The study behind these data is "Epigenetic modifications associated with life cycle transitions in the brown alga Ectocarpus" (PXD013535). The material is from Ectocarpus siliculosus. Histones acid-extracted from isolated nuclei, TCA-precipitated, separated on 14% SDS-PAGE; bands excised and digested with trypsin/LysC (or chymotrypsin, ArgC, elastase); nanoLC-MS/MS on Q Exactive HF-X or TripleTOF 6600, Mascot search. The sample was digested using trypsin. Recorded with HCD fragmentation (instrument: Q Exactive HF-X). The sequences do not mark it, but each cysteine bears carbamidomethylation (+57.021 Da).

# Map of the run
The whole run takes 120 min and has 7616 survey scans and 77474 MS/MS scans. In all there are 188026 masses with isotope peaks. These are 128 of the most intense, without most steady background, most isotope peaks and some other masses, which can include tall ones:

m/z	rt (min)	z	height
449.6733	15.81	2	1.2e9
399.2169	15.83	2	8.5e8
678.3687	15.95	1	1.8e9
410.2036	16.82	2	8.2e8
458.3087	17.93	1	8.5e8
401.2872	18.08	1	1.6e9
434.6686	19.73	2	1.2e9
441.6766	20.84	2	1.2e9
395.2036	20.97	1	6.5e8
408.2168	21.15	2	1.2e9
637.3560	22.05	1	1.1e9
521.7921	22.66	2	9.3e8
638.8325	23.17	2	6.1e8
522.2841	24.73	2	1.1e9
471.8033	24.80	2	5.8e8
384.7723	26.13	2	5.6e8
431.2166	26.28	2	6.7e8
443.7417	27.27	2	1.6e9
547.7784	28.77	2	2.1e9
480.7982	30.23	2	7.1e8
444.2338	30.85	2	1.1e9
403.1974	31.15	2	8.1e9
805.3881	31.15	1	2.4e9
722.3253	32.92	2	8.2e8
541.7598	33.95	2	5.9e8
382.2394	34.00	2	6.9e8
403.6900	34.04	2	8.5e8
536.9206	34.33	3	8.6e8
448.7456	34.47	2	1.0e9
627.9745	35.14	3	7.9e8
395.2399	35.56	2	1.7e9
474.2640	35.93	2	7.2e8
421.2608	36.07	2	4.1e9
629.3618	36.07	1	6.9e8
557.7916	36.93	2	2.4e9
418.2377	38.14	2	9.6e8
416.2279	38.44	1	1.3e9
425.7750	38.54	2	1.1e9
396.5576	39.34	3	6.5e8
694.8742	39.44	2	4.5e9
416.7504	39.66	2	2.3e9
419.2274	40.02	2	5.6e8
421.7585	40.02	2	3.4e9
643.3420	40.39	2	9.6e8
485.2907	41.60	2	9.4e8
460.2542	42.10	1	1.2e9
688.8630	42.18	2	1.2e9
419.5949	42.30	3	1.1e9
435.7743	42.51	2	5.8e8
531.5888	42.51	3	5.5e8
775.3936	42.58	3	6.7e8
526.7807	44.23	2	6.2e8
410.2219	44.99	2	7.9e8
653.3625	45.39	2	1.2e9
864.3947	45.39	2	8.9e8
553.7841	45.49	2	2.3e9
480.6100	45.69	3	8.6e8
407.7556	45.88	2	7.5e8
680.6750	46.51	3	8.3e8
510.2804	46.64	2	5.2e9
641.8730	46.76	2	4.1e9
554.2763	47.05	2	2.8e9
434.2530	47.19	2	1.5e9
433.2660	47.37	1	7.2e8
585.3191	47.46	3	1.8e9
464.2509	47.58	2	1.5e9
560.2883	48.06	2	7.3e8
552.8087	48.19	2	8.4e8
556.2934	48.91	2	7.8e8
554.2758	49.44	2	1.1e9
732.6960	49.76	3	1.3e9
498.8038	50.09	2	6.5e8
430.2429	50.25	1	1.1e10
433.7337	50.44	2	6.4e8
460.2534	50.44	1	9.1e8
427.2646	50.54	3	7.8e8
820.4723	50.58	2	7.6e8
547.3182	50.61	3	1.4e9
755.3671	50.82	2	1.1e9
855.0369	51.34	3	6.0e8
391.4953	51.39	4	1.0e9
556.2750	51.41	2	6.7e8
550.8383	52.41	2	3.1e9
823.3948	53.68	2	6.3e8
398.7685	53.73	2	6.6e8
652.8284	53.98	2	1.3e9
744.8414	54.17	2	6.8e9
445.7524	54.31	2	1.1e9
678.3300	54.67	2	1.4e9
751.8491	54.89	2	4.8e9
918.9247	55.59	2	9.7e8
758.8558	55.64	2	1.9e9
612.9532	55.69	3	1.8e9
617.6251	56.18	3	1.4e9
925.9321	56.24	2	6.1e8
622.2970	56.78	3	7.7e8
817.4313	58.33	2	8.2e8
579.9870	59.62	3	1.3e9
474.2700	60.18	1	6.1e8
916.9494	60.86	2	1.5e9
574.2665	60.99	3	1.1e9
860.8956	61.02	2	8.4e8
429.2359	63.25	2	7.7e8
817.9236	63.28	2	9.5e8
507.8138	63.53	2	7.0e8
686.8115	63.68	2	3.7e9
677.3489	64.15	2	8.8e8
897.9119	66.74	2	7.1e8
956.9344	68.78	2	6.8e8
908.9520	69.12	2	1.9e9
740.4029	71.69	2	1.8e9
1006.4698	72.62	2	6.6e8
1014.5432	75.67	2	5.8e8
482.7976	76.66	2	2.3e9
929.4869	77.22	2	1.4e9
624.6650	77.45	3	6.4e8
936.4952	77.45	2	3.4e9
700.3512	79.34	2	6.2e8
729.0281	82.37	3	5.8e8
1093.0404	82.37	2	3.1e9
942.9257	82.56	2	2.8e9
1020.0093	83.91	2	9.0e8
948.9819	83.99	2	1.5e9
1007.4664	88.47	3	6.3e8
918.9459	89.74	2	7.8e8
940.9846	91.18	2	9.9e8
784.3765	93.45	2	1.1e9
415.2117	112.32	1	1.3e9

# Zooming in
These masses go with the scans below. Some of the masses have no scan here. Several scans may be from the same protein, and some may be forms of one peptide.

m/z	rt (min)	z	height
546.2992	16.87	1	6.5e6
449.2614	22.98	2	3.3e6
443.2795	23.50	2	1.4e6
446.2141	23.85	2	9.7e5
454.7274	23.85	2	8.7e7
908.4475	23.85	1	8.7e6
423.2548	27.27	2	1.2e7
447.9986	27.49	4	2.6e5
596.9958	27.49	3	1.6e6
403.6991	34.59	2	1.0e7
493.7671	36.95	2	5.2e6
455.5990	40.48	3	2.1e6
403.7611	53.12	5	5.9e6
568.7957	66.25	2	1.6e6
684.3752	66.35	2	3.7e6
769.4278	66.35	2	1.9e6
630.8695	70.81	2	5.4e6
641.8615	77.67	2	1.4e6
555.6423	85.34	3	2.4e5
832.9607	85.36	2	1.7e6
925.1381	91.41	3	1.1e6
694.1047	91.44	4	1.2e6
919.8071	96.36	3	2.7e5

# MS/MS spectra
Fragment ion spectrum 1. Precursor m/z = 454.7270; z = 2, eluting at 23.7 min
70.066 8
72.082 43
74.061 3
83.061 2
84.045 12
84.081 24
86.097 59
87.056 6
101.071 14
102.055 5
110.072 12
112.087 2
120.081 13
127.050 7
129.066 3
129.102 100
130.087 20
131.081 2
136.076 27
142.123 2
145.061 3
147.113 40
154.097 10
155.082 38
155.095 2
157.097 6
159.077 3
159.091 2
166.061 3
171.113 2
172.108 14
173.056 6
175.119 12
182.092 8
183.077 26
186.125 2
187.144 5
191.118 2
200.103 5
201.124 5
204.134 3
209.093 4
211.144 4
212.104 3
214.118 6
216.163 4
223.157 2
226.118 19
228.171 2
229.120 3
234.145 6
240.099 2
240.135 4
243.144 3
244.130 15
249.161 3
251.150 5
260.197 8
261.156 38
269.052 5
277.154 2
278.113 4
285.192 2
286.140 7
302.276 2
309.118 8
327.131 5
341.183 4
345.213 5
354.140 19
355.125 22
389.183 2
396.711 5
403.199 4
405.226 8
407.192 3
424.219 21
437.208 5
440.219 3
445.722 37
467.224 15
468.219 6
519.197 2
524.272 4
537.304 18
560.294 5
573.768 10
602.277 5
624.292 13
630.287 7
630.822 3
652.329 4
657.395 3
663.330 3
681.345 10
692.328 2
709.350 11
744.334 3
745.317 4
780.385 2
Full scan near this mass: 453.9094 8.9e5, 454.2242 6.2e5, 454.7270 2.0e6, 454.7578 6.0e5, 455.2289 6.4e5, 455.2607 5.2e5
Peptide: QAGDLYNK
Confidence: very strong, 99%
Source protein: Mercuric reductase A (Esi_0098_0083, D7G9I3)
Explained peaks: 84.045 (Q-NH3 immonium) | 84.081 (K-NH3 immonium) | 86.097 (L/I immonium) | 87.056 (N immonium) | 101.071 (a1) | 129.066 (internal AG) | 129.102 (y1-H2O) | 130.087 (y1-NH3) | 136.076 (Y immonium) | 145.061 (internal GD-CO) | 147.113 (y1) | 172.108 (a2) | 173.056 (internal GD) | 182.092 (b2-H2O) | 183.077 (b2-NH3) | 200.103 (b2) | 201.124 (internal DL-CO) | 229.120 (internal DL) | 240.099 (b3-NH3) | 243.144 (y2-H2O) | 244.130 (y2-NH3) | 249.161 (internal LY-CO) | 261.156 (y2) | 277.154 (internal LY) | 278.113 (internal YN) | 286.140 (internal GDL) | 354.140 (b4-H2O) | 355.125 (b4-NH3) | 407.192 (y3-NH3) | 424.219 (y3) | 445.722 (prec-H2O^2) | 467.224 (b5-H2O) | 537.304 (y4) | 630.287 (b6-H2O) | 652.329 (y5) | 692.328 (y6-NH3) | 709.350 (y6) | 744.334 (b7-H2O) | 745.317 (b7-NH3) | 780.385 (y7)

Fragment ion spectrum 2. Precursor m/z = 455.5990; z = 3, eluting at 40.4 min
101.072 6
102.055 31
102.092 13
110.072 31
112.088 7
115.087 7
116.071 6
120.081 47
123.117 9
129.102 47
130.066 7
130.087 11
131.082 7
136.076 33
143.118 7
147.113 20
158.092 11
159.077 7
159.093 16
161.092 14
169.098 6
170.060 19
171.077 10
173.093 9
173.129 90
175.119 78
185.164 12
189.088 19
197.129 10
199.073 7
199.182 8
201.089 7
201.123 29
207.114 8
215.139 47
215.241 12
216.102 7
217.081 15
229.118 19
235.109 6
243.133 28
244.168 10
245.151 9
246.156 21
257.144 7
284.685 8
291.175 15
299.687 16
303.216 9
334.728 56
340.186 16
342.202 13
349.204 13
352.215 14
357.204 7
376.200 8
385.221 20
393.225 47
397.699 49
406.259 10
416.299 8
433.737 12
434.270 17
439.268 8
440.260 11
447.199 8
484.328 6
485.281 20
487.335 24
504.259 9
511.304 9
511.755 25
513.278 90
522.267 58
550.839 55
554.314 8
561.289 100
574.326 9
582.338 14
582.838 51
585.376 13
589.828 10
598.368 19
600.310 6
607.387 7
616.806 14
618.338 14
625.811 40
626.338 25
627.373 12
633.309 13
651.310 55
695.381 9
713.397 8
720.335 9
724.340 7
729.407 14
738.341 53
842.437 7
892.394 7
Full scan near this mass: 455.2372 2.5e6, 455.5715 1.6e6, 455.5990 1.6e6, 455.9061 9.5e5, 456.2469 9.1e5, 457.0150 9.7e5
Peptide: SLFRNLM[Oxidation]AIKR
Confidence: moderate, 70%
Source protein: Mercuric reductase A (Esi_0098_0083, D7G9I3), if the peptide is right
Explained peaks: 112.088 (R-NH3 immonium) | 120.081 (F immonium) | 158.092 (y1-NH3) | 173.129 (a2) | 175.119 (y1) | 201.123 (b2) | 244.168 (y4^2) | 303.216 (y2) | 357.204 (b6-H2O^2) | 416.299 (y3) | 434.270 (prec-CH4SO^3) | 487.335 (y4) | 550.839 (y9-CH4SO^2) | 574.326 (y9-NH3^2) | 582.838 (y9^2) | 618.338 (b5)
Likely also present: IRDQLSEEFAR/3 at m/z 455.24, with 246.156 (y2) | 385.221 (b3) | 393.225 (y3) | 513.278 (b4) | 522.267 (y4) | 651.310 (y5) | 713.397 (b6) | 738.341 (y6) | 842.437 (b7)

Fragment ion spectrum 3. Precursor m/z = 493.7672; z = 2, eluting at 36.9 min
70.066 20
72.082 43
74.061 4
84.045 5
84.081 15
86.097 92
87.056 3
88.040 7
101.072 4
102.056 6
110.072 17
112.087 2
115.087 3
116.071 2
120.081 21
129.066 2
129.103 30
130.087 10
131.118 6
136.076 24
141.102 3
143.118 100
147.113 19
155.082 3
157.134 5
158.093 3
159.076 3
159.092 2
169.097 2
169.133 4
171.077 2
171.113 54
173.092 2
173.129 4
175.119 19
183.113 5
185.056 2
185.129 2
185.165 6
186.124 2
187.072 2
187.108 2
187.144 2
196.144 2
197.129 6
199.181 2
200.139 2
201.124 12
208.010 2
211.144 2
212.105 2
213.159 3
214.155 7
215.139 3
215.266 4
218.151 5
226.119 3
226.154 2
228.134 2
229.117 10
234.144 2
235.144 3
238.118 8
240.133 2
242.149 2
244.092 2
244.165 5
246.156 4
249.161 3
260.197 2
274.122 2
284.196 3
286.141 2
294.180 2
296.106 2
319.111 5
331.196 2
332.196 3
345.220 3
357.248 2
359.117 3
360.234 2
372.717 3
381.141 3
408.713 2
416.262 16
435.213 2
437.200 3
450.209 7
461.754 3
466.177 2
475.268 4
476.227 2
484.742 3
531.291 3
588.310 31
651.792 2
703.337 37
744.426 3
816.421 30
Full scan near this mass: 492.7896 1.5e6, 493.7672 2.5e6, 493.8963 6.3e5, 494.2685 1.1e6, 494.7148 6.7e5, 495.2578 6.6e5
Peptide: AVLDGDAVAR
Confidence: very strong, 99%
Source protein: Solanesyl diphosphate synthase-like protein (SPPS, D7FMC2)
Explained peaks: 72.082 (V immonium) | 86.097 (L/I immonium) | 88.040 (D immonium) | 112.087 (R-NH3 immonium) | 143.118 (a2) | 158.093 (y1-NH3) | 159.076 (internal DA-CO) | 171.113 (b2) | 175.119 (y1) | 185.165 (internal VL-CO) | 187.072 (internal DA) | 201.124 (internal LD-CO) | 213.159 (internal VL) | 229.117 (internal LD) | 242.149 (internal AVA) | 244.092 (internal GDA) | 246.156 (y2) | 284.196 (b3) | 286.141 (internal LDG) | 359.117 (internal DGDA) | 408.713 (y8^2) | 416.262 (y4) | 531.291 (y5) | 588.310 (y6) | 703.337 (y7) | 816.421 (y8)

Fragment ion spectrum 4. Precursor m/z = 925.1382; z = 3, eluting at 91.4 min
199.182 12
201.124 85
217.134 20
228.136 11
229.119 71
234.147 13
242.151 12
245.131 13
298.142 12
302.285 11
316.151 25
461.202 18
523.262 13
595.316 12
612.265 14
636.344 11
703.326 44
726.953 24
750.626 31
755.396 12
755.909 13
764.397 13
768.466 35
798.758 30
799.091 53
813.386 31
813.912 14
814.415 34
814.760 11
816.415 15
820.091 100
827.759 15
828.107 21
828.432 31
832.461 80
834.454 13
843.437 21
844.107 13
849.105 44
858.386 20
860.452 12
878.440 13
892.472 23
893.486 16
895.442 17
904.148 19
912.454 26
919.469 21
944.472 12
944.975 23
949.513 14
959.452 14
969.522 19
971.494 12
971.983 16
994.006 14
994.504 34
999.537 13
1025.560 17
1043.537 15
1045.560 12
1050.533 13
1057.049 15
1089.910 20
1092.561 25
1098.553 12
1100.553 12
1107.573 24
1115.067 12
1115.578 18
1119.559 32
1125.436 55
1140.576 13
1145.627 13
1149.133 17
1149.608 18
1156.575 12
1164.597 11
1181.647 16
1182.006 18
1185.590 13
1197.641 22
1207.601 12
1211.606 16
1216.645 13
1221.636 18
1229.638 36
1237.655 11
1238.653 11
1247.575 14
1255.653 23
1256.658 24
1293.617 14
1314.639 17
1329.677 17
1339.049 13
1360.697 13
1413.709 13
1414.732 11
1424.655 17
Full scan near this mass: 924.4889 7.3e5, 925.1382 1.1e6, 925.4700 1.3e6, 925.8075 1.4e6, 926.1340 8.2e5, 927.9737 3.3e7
Peptide: DLSPFTDTIKELVESEHPVLSM[Oxidation]AAK
Confidence: very strong, 99%
Source protein: Solanesyl diphosphate synthase-like protein (SPPS, D7FMC2)
Explained peaks: 201.124 (a2) | 229.119 (b2) | 298.142 (b3-H2O) | 316.151 (b3) | 461.202 (internal PFTD) | 523.262 (y5) | 636.344 (y6) | 755.396 (y14-NH3^2) | 768.466 (y8-CH4SO) | 820.091 (y22^3) | 828.432 (y15^2) | 832.461 (y8) | 849.105 (y23^3) | 892.472 (y16^2) | 919.469 (prec-NH3^3) | 969.522 (y9) | 971.494 (b17^2) | 999.537 (y18^2) | 1057.049 (y19^2) | 1098.553 (y10) | 1100.553 (b10-H2O) | 1107.573 (y20^2) | 1185.590 (y11) | 1197.641 (y22-CH4SO^2) | 1229.638 (y22^2) | 1314.639 (y12) | 1329.677 (y24^2) | 1360.697 (b12) | 1413.709 (y13)

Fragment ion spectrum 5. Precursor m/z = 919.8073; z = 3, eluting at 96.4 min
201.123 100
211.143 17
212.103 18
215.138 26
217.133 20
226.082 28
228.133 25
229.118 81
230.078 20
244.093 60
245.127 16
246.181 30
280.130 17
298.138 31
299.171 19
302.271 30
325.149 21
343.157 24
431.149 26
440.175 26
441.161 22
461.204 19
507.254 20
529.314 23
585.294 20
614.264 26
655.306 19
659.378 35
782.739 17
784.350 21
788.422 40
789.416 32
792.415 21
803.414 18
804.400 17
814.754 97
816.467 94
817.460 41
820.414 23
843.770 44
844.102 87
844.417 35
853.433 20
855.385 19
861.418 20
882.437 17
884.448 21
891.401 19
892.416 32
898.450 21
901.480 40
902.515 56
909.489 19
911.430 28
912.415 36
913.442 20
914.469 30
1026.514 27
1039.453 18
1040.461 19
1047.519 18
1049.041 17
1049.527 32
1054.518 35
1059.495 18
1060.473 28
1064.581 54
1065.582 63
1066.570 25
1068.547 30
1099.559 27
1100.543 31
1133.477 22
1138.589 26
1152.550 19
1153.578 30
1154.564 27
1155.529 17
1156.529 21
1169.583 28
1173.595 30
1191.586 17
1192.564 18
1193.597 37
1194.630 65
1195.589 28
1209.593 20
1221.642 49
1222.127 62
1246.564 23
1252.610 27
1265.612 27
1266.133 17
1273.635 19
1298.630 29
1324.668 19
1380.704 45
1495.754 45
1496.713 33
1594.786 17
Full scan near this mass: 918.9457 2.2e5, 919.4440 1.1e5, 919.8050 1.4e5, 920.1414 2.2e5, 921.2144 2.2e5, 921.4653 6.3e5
Against scan 4, this peptide measures about 15.99 Da lighter. Shared peaks include scan 4's b2. Moved by the same mass, divided by the ion's charge: that scan's y8 to 816.467, y11 to 1169.583, y12 to 1298.630, y19^2 to 1049.041, y20^2 to 1099.559.
Peptide: DLSPFTDTIKELVESEHPVLSMAAK
Confidence: strong, 90%
Source protein: Solanesyl diphosphate synthase-like protein (SPPS, D7FMC2)
Explained peaks: 201.123 (a2) | 229.118 (b2) | 245.127 (y5-H2O^2) | 298.138 (b3-H2O) | 507.254 (y5) | 585.294 (y11^2) | 814.754 (y22^3) | 816.467 (y8) | 820.414 (y15^2) | 884.448 (y16^2) | 1049.041 (y19^2) | 1099.559 (y20^2) | 1100.543 (b10-H2O) | 1152.550 (y11-NH3) | 1169.583 (y11) | 1221.642 (y22^2) | 1298.630 (y12)

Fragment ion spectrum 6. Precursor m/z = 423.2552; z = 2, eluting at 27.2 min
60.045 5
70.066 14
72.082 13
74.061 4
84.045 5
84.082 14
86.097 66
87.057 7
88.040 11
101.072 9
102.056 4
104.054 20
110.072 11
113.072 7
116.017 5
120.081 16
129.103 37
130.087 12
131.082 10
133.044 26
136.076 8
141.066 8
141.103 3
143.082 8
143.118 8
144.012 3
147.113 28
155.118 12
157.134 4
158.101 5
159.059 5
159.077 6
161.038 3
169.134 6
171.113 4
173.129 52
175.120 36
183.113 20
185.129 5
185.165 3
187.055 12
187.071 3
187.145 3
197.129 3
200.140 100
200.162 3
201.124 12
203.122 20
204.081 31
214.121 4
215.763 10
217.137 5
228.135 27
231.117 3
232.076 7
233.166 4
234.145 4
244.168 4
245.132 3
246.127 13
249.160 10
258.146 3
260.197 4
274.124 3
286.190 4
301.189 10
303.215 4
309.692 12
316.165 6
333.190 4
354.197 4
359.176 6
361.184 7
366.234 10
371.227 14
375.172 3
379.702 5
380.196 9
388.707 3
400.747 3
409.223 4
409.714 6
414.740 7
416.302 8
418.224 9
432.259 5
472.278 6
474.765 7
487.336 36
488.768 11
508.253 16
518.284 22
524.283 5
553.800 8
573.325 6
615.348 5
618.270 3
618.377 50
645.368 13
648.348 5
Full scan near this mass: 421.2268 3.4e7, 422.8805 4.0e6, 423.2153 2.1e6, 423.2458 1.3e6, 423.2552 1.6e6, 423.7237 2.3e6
Peptide: NLMAIKR
Confidence: strong, 85%
Source protein: Mercuric reductase A (Esi_0098_0083, D7G9I3)
Explained peaks: 84.082 (K-NH3 immonium) | 86.097 (L/I immonium) | 87.057 (a1) | 104.054 (M immonium) | 175.120 (y1) | 200.140 (a2) | 228.135 (b2) | 286.190 (y2-NH3) | 303.215 (y2) | 309.692 (y5^2) | 359.176 (b3) | 366.234 (y6^2) | 414.740 (prec-NH3^2) | 416.302 (y3) | 487.336 (y4) | 618.377 (y5)

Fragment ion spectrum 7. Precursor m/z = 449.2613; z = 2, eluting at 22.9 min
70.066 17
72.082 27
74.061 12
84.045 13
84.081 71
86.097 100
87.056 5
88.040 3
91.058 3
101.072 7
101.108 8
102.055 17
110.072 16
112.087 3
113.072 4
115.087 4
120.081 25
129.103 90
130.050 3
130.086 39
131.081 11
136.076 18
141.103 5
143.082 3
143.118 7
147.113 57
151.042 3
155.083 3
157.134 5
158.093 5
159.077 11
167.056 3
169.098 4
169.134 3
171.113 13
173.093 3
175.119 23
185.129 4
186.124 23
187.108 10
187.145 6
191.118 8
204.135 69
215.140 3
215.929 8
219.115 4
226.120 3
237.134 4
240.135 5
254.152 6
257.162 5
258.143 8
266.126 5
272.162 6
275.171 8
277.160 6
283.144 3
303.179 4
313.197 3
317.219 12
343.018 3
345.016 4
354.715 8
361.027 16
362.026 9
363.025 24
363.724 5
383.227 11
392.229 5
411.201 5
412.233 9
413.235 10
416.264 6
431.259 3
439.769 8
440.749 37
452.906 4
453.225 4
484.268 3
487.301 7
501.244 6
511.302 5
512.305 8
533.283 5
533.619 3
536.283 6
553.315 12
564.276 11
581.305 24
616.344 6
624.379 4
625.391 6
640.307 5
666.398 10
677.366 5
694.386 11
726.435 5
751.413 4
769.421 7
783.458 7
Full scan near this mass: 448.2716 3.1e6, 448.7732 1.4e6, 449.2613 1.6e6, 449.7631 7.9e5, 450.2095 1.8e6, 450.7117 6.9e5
Peptide: no confident match

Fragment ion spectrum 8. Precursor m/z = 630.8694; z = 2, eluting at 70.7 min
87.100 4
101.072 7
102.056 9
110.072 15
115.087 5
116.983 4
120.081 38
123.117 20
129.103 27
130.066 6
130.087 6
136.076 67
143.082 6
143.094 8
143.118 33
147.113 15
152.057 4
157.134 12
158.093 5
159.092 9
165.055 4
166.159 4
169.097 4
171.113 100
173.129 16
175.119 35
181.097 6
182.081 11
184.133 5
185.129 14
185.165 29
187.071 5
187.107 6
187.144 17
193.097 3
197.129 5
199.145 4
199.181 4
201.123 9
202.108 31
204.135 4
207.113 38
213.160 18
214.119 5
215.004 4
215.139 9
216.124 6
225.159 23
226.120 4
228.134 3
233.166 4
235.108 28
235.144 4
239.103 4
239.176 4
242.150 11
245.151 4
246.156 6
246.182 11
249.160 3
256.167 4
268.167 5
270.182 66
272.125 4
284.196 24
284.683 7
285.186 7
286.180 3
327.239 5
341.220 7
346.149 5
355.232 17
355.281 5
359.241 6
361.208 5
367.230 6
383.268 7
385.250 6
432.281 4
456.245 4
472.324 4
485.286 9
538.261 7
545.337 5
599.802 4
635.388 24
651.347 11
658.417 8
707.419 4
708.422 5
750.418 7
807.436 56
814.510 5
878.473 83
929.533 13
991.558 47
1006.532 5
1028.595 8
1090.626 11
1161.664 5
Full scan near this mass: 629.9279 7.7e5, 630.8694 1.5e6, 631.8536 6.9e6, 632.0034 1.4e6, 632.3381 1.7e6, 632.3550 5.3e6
Peptide: VAVLAGDYLLAR
Confidence: very strong, 99%
Source protein: Solanesyl diphosphate synthase-like protein (SPPS, D7FMC2)
Explained peaks: 136.076 (Y immonium) | 143.118 (a2) | 157.134 (internal LA-CO) | 158.093 (y1-NH3) | 171.113 (b2) | 175.119 (y1) | 185.129 (internal LA) | 185.165 (internal VL-CO) | 213.160 (internal VL) | 242.150 (internal LAG) | 246.156 (y2) | 270.182 (b3) | 284.196 (internal AVL) | 341.220 (internal VLAG) | 355.232 (internal AVLA) | 359.241 (y3) | 383.268 (b4) | 472.324 (y4) | 635.388 (y5) | 750.418 (y6) | 807.436 (y7) | 878.473 (y8) | 991.558 (y9) | 1090.626 (y10) | 1161.664 (y11)
Likely also present: AYVDGVLALDVK/2 at m/z 631.85, with 147.113 (y1) | 235.108 (b2) | 246.182 (y2) | 361.208 (y3) | 658.417 (y6) | 929.533 (y9) | 1028.595 (y10)

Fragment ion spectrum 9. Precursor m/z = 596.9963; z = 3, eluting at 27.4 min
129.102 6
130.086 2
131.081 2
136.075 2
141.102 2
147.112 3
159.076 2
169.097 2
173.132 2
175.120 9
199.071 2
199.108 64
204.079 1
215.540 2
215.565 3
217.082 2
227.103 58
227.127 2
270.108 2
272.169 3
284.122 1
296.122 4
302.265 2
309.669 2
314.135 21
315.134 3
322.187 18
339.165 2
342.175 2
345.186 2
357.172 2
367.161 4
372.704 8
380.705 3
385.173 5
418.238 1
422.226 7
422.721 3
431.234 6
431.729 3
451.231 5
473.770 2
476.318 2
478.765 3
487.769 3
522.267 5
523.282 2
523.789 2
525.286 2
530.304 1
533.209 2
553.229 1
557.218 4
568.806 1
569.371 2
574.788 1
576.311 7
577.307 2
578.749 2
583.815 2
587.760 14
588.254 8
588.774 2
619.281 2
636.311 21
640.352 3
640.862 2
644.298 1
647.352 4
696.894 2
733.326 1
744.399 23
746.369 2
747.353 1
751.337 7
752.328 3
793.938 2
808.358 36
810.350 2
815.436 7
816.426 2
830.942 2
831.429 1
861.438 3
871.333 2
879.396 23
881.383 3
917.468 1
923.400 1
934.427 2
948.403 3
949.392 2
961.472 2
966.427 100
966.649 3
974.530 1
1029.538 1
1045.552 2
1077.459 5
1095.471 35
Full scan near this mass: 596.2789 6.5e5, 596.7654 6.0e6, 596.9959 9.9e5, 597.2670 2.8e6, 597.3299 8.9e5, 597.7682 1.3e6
Peptide: KPPTGHAATIAPASAVGSR
Confidence: strong, 90%
Source protein: Uncharacterized protein (Esi_0023_0023, D8LIT7)
Explained peaks: 175.120 (y1) | 309.669 (b6^2) | 345.186 (b7^2) | 372.704 (y8^2) | 380.705 (b8^2) | 418.238 (y4) | 422.226 (b9-H2O^2) | 422.721 (b9-NH3^2) | 431.234 (b9^2) | 478.765 (b10-H2O^2) | 487.769 (b10^2) | 576.311 (y6) | 647.352 (y7) | 744.399 (y8) | 815.436 (y9) | 830.942 (y18^2) | 974.530 (b10)

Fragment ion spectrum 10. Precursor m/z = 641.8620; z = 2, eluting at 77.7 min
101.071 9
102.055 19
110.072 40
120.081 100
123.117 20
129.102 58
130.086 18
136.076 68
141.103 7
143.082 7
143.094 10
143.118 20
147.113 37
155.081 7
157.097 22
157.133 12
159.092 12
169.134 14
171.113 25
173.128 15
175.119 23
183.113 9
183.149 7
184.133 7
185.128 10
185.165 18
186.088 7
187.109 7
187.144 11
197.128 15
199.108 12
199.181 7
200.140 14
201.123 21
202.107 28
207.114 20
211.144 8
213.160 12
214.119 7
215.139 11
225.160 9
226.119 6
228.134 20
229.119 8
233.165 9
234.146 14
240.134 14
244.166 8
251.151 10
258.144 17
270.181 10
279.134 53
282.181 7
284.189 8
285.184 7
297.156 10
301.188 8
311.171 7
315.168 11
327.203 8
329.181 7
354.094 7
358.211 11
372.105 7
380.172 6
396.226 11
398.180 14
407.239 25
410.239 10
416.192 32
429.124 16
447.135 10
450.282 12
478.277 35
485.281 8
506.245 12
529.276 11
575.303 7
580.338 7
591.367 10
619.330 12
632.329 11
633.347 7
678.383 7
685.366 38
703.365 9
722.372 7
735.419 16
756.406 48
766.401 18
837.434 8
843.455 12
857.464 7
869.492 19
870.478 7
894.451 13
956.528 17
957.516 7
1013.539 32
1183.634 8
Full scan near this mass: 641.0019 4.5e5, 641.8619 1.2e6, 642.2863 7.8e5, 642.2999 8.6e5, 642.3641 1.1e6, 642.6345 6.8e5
Peptide: VGLGSLAGVIHPY
Confidence: very strong, 99%
Source protein: Mercuric reductase A (Esi_0098_0083, D7G9I3)
Explained peaks: 110.072 (H immonium) | 129.102 (a2) | 136.076 (Y immonium) | 157.097 (b2) | 228.134 (internal GLG) | 240.134 (internal LGS-H2O) | 258.144 (internal LGS) | 270.181 (b3) | 279.134 (y2) | 315.168 (internal GLGS) | 327.203 (b4) | 329.181 (internal GSLA) | 396.226 (b5-H2O) | 398.180 (y3-H2O) | 407.239 (internal GVIH) | 416.192 (y3) | 529.276 (y4) | 633.347 (prec-NH3^2) | 685.366 (y6) | 756.406 (y7) | 869.492 (y8) | 1013.539 (y10)

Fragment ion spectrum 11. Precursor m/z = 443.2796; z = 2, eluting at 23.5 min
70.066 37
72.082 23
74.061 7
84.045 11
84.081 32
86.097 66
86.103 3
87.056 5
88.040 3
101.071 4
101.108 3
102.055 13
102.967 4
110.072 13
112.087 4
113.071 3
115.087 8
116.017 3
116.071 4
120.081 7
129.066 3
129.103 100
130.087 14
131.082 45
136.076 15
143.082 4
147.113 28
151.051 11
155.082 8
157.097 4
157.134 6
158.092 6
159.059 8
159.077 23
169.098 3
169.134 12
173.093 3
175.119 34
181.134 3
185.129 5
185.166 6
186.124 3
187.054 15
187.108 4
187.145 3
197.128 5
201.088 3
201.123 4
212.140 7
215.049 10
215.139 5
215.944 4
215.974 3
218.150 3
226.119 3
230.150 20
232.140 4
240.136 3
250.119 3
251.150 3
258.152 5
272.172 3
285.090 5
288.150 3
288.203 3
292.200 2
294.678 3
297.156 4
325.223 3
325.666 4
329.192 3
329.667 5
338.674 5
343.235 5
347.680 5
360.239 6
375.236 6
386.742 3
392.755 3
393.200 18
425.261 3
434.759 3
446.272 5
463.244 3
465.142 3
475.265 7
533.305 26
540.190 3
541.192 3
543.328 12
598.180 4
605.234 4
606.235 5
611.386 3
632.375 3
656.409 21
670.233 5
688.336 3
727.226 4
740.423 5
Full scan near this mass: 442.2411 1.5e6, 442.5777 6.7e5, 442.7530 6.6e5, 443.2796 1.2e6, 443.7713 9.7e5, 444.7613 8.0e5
Peptide: TKLTPAVR
Confidence: very weak, 25%
Source protein: Mercuric reductase A (Esi_0098_0083, D7G9I3), if the peptide is right
Explained peaks: 70.066 (P immonium) | 72.082 (V immonium) | 74.061 (a1) | 84.081 (K-NH3 immonium) | 86.097 (L/I immonium) | 101.108 (K immonium) | 112.087 (R-NH3 immonium) | 158.092 (y1-NH3) | 175.119 (y1) | 212.140 (b2-H2O) | 230.150 (b2) | 325.223 (b3-H2O) | 343.235 (b3) | 392.755 (y7^2) | 543.328 (y5) | 656.409 (y6)

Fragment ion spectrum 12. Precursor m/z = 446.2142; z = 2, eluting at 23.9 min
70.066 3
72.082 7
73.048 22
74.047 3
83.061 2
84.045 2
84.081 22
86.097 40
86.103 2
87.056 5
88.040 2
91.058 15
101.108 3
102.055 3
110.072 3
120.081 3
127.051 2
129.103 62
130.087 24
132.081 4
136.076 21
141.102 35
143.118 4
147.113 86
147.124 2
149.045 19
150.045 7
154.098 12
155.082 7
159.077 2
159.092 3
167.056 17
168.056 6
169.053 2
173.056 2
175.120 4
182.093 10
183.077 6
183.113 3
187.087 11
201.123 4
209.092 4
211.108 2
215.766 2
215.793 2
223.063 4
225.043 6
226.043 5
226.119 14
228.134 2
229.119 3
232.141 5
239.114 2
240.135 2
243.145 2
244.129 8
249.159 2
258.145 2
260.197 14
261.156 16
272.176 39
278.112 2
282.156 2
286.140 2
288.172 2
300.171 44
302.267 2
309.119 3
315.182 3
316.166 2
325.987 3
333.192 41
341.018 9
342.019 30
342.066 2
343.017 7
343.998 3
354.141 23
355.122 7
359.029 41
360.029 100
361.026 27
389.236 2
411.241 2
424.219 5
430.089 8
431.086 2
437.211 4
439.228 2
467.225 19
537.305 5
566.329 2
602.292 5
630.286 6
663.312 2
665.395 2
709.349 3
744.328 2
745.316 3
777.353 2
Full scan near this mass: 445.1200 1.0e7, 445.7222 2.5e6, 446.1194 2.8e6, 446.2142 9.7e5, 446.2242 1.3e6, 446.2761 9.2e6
Compared with scan 1, this peptide measures about 17.03 Da lighter. The peaks in common include scan 1's y1, y2, y3, y4 and y6. Shifted by that mass: that scan's b2 to 183.077.
Peptide: [Gln->pyro-Glu]-QAGDLYNK
Confidence: very strong, 99%
Source protein: Mercuric reductase A (Esi_0098_0083, D7G9I3)
Explained peaks: 84.045 (a1) | 84.081 (K-NH3 immonium) | 86.097 (L/I immonium) | 87.056 (N immonium) | 88.040 (D immonium) | 101.108 (K immonium) | 129.103 (y1-H2O) | 130.087 (y1-NH3) | 136.076 (Y immonium) | 147.113 (y1) | 155.082 (a2) | 183.077 (b2) | 243.145 (y2-H2O) | 244.129 (y2-NH3) | 261.156 (y2) | 286.140 (internal GDL) | 355.122 (b4) | 424.219 (y3) | 437.211 (prec-H2O^2) | 537.305 (y4) | 709.349 (y6) | 745.316 (b7)

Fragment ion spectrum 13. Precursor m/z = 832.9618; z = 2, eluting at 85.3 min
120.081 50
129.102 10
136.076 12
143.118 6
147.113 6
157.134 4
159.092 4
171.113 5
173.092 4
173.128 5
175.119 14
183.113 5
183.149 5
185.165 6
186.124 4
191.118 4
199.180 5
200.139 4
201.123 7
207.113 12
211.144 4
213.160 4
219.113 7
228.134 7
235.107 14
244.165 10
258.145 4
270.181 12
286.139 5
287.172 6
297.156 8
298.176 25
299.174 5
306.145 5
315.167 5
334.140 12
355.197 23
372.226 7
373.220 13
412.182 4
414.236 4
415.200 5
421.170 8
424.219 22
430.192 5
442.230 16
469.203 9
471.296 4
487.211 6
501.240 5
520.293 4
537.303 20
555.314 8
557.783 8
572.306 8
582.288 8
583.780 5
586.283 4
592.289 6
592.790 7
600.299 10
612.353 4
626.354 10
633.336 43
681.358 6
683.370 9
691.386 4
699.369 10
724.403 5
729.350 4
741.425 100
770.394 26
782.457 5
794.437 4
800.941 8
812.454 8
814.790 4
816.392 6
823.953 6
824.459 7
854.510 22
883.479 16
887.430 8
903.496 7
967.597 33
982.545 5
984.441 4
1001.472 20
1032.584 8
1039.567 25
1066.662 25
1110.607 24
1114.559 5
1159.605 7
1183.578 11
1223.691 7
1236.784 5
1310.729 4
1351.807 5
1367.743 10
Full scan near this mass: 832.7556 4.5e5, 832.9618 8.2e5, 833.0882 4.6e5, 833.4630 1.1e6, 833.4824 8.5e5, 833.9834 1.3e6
Peptide: [Formyl]-VGLGSLAGVIHPYPTR
Confidence: strong, 85%
Source protein: Mercuric reductase A (Esi_0098_0083, D7G9I3)
Explained peaks: 136.076 (Y immonium) | 175.119 (y1) | 228.134 (internal GLG) | 258.145 (internal LGS) | 270.181 (a3) | 298.176 (b3) | 315.167 (internal GLGS) | 355.197 (b4) | 373.220 (y3) | 414.236 (a5) | 424.219 (b5-H2O) | 442.230 (b5) | 520.293 (y9^2) | 537.303 (b6-H2O) | 555.314 (b6) | 612.353 (y11^2) | 626.354 (b7) | 633.336 (y5) | 683.370 (b8) | 770.394 (y6) | 823.953 (prec-H2O^2) | 824.459 (prec-H2O^2 iso1) | 883.479 (y7) | 982.545 (y8) | 1032.584 (b11) | 1039.567 (y9) | 1110.607 (y10) | 1223.691 (y11) | 1310.729 (y12) | 1367.743 (y13)

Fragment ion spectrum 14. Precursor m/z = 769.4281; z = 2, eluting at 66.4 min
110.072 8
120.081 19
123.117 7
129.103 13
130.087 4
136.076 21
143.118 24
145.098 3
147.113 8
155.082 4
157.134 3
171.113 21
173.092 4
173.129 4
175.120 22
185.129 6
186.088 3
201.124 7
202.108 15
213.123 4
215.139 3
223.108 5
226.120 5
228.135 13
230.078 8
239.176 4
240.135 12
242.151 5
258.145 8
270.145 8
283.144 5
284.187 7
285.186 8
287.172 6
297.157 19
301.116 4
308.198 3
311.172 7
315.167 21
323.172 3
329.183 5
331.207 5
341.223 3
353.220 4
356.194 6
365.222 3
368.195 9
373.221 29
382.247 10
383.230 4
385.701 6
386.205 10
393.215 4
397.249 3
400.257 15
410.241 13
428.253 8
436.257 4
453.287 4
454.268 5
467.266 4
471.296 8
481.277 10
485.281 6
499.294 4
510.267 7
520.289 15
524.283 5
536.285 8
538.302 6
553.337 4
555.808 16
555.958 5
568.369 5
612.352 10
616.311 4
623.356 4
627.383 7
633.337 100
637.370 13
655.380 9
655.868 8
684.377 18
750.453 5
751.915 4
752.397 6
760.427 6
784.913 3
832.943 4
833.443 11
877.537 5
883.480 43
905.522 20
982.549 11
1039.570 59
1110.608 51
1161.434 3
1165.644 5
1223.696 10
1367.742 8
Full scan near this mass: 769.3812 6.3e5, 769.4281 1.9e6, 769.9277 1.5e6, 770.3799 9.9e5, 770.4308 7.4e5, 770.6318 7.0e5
Relative to scan 13, this peptide measures about 127.07 Da lighter. Recurring here: scan 13's y7, y8, y9, y9^2, y10, y11, y11^2 and y13. Moved by the same mass: that scan's b3 to 171.113 (b2 here), b4 to 228.135 (b3 here), b5 to 315.167 (b4 here), b6 to 428.253 (b5 here), b7 to 499.294 (b6 here).
Peptide: GLGSLAGVIHPYPTR
Confidence: very strong, 99%
Source protein: Mercuric reductase A (Esi_0098_0083, D7G9I3)
Explained peaks: 110.072 (H immonium) | 136.076 (Y immonium) | 143.118 (a2) | 157.134 (internal LA-CO) | 171.113 (b2) | 173.129 (internal SL-CO) | 175.120 (y1) | 185.129 (internal LA) | 201.124 (internal SL) | 228.135 (b3) | 240.135 (internal LGS-H2O) | 242.151 (internal LAG) | 258.145 (internal LGS) | 287.172 (a4) | 297.157 (b4-H2O) | 315.167 (b4) | 329.183 (internal GSLA) | 356.194 (y3-NH3) | 373.221 (y3) | 400.257 (a5) | 410.241 (b5-H2O) | 428.253 (b5) | 471.296 (a6) | 481.277 (b6-H2O) | 499.294 (b6) | 520.289 (y9^2) | 536.285 (y4) | 538.302 (b7-H2O) | 555.808 (y10^2) | 612.352 (y11^2) | 616.311 (y5-NH3) | 627.383 (a8) | 633.337 (y5) | 637.370 (b8-H2O) | 655.380 (b8) | 655.868 (y12^2) | 684.377 (y13^2) | 750.453 (b9-H2O) | 760.427 (prec-H2O^2) | 883.480 (y7) | 905.522 (b10) | 982.549 (y8) | 1039.570 (y9) | 1110.608 (y10) | 1165.644 (b12) | 1223.696 (y11) | 1367.742 (y13)

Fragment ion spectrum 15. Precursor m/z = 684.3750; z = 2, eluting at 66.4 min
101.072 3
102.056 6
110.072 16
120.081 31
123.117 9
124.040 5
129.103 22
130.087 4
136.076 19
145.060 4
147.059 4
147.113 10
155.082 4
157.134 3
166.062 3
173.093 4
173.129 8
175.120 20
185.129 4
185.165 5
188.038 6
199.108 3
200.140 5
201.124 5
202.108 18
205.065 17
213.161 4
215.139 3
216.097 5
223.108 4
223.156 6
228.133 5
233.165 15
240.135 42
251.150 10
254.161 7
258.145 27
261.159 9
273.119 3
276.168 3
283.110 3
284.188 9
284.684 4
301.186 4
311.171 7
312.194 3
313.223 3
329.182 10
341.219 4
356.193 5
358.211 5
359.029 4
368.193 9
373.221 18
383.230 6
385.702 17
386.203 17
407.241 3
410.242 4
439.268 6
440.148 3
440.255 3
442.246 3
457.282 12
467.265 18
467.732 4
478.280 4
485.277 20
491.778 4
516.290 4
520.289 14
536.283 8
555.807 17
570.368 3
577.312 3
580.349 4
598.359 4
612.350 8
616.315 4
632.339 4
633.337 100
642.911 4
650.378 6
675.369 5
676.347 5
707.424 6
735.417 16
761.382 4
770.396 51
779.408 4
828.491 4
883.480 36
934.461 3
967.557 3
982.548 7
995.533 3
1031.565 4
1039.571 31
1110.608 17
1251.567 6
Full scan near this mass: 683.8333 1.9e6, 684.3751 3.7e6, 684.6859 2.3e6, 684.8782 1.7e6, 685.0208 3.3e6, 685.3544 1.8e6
Against scan 14, the neutral mass is about 170.11 Da lighter. The two peak together, so the shorter may have broken off the longer in the ion source. The peaks in common include scan 14's y5, y7, y8, y9, y9^2, y10, y10^2 and y11^2. Moved by the same mass: scan 14's b4 to 145.060 (b2 here), b5 to 258.145 (b3 here), b6 to 329.182 (b4 here), b8 to 485.277 (b6 here), b10 to 735.417 (b8 here).
Peptide: GSLAGVIHPYPTR
Confidence: very strong, 99%
Source protein: Mercuric reductase A (Esi_0098_0083, D7G9I3)
Explained peaks: 110.072 (H immonium) | 136.076 (Y immonium) | 145.060 (b2) | 157.134 (internal LA-CO) | 173.129 (internal SL-CO) | 175.120 (y1) | 185.129 (internal LA) | 185.165 (internal VI-CO) | 199.108 (internal PT) | 201.124 (internal SL) | 213.161 (internal VI) | 223.156 (internal IH-CO) | 228.133 (internal AGV) | 240.135 (b3-H2O) | 251.150 (internal IH) | 258.145 (b3) | 276.168 (y2) | 301.186 (a4) | 311.171 (b4-H2O) | 329.182 (b4) | 341.219 (internal LAGV) | 356.193 (y3-NH3) | 358.211 (a5) | 368.193 (b5-H2O) | 373.221 (y3) | 385.702 (y6^2) | 386.203 (b5) | 407.241 (internal GVIH) | 442.246 (y7^2) | 467.265 (b6-H2O) | 485.277 (b6) | 491.778 (y8^2) | 520.289 (y9^2) | 536.283 (y4) | 555.807 (y10^2) | 580.349 (b7-H2O) | 598.359 (b7) | 612.350 (y11^2) | 616.315 (y5-NH3) | 633.337 (y5) | 675.369 (prec-H2O^2) | 707.424 (a8) | 735.417 (b8) | 770.396 (y6) | 883.480 (y7) | 982.548 (y8) | 995.533 (b10) | 1039.571 (y9) | 1110.608 (y10)

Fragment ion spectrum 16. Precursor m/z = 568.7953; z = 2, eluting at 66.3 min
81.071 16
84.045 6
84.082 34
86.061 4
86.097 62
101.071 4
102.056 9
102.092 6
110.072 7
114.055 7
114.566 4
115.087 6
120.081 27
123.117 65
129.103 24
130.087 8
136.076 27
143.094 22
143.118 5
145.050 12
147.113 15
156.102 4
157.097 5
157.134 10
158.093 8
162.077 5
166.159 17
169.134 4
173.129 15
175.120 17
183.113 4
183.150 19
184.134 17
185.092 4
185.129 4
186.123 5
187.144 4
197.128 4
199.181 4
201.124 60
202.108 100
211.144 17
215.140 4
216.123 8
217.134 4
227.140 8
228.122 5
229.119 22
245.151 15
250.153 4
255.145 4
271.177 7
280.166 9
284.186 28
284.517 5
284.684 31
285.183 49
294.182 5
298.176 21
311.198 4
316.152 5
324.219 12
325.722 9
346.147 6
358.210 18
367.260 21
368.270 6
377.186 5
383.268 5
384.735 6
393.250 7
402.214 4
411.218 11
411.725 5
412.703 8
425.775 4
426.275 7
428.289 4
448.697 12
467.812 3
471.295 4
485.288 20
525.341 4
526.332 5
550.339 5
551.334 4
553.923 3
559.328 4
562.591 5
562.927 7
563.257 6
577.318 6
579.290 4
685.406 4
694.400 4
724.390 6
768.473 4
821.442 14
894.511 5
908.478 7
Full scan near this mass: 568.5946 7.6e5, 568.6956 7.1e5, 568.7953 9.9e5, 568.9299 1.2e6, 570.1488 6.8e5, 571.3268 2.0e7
Peptide: DLSPFTDTIK
Confidence: very strong, 99%
Source protein: Solanesyl diphosphate synthase-like protein (SPPS, D7FMC2)
Explained peaks: 84.082 (K-NH3 immonium) | 86.097 (L/I immonium) | 120.081 (F immonium) | 129.103 (y1-H2O) | 130.087 (y1-NH3) | 147.113 (y1) | 201.124 (a2) | 229.119 (b2) | 280.166 (internal LSP-H2O) | 298.176 (internal LSP) | 316.152 (b3) | 577.318 (y5) | 724.390 (y6) | 821.442 (y7) | 908.478 (y8)

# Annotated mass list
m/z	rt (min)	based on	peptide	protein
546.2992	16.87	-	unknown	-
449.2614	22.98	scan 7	unknown	-
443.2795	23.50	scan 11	TKLTPAVR (only a guess)	Mercuric reductase A (D7G9I3), if the peptide is right
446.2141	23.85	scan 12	[Gln->pyro-Glu]-QAGDLYNK	Mercuric reductase A (D7G9I3)
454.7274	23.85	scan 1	QAGDLYNK	Mercuric reductase A (D7G9I3)
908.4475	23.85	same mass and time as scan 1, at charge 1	QAGDLYNK	Mercuric reductase A (D7G9I3)
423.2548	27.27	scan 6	NLMAIKR	Mercuric reductase A (D7G9I3)
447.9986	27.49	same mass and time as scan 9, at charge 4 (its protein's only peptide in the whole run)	KPPTGHAATIAPASAVGSR	Uncharacterized protein (D8LIT7) (rests on one peptide)
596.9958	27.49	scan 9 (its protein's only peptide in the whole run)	KPPTGHAATIAPASAVGSR	Uncharacterized protein (D8LIT7) (rests on one peptide)
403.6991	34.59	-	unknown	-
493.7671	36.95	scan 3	AVLDGDAVAR	SPPS
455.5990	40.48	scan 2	SLFRNLM[Oxidation]AIKR (uncertain)	Mercuric reductase A (D7G9I3), if the peptide is right
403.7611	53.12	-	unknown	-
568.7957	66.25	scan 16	DLSPFTDTIK	SPPS
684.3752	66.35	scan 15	GSLAGVIHPYPTR	Mercuric reductase A (D7G9I3)
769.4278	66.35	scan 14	GLGSLAGVIHPYPTR	Mercuric reductase A (D7G9I3)
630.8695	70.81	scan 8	VAVLAGDYLLAR	SPPS
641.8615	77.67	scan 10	VGLGSLAGVIHPY	Mercuric reductase A (D7G9I3)
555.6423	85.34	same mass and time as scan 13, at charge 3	[Formyl]-VGLGSLAGVIHPYPTR	Mercuric reductase A (D7G9I3)
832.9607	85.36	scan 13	[Formyl]-VGLGSLAGVIHPYPTR	Mercuric reductase A (D7G9I3)
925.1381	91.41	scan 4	DLSPFTDTIKELVESEHPVLSM[Oxidation]AAK	SPPS
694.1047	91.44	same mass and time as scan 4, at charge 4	DLSPFTDTIKELVESEHPVLSM[Oxidation]AAK	SPPS
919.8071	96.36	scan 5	DLSPFTDTIKELVESEHPVLSMAAK	SPPS

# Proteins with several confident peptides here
- Scans 1, 6, 10, 12, 13, 14 and 15: 6 peptides of Mercuric reductase A (Esi_0098_0083, D7G9I3). These scans cover residues 352-367, 373-380 and 393-399 of its 399 residues. Scans 2 and 11 may belong here too.
- Scans 3, 4, 5, 8 and 16: 4 peptides of Solanesyl diphosphate synthase-like protein (SPPS, D7FMC2). These scans cover residues 160-184, 265-276 and 430-439 of its 479 residues.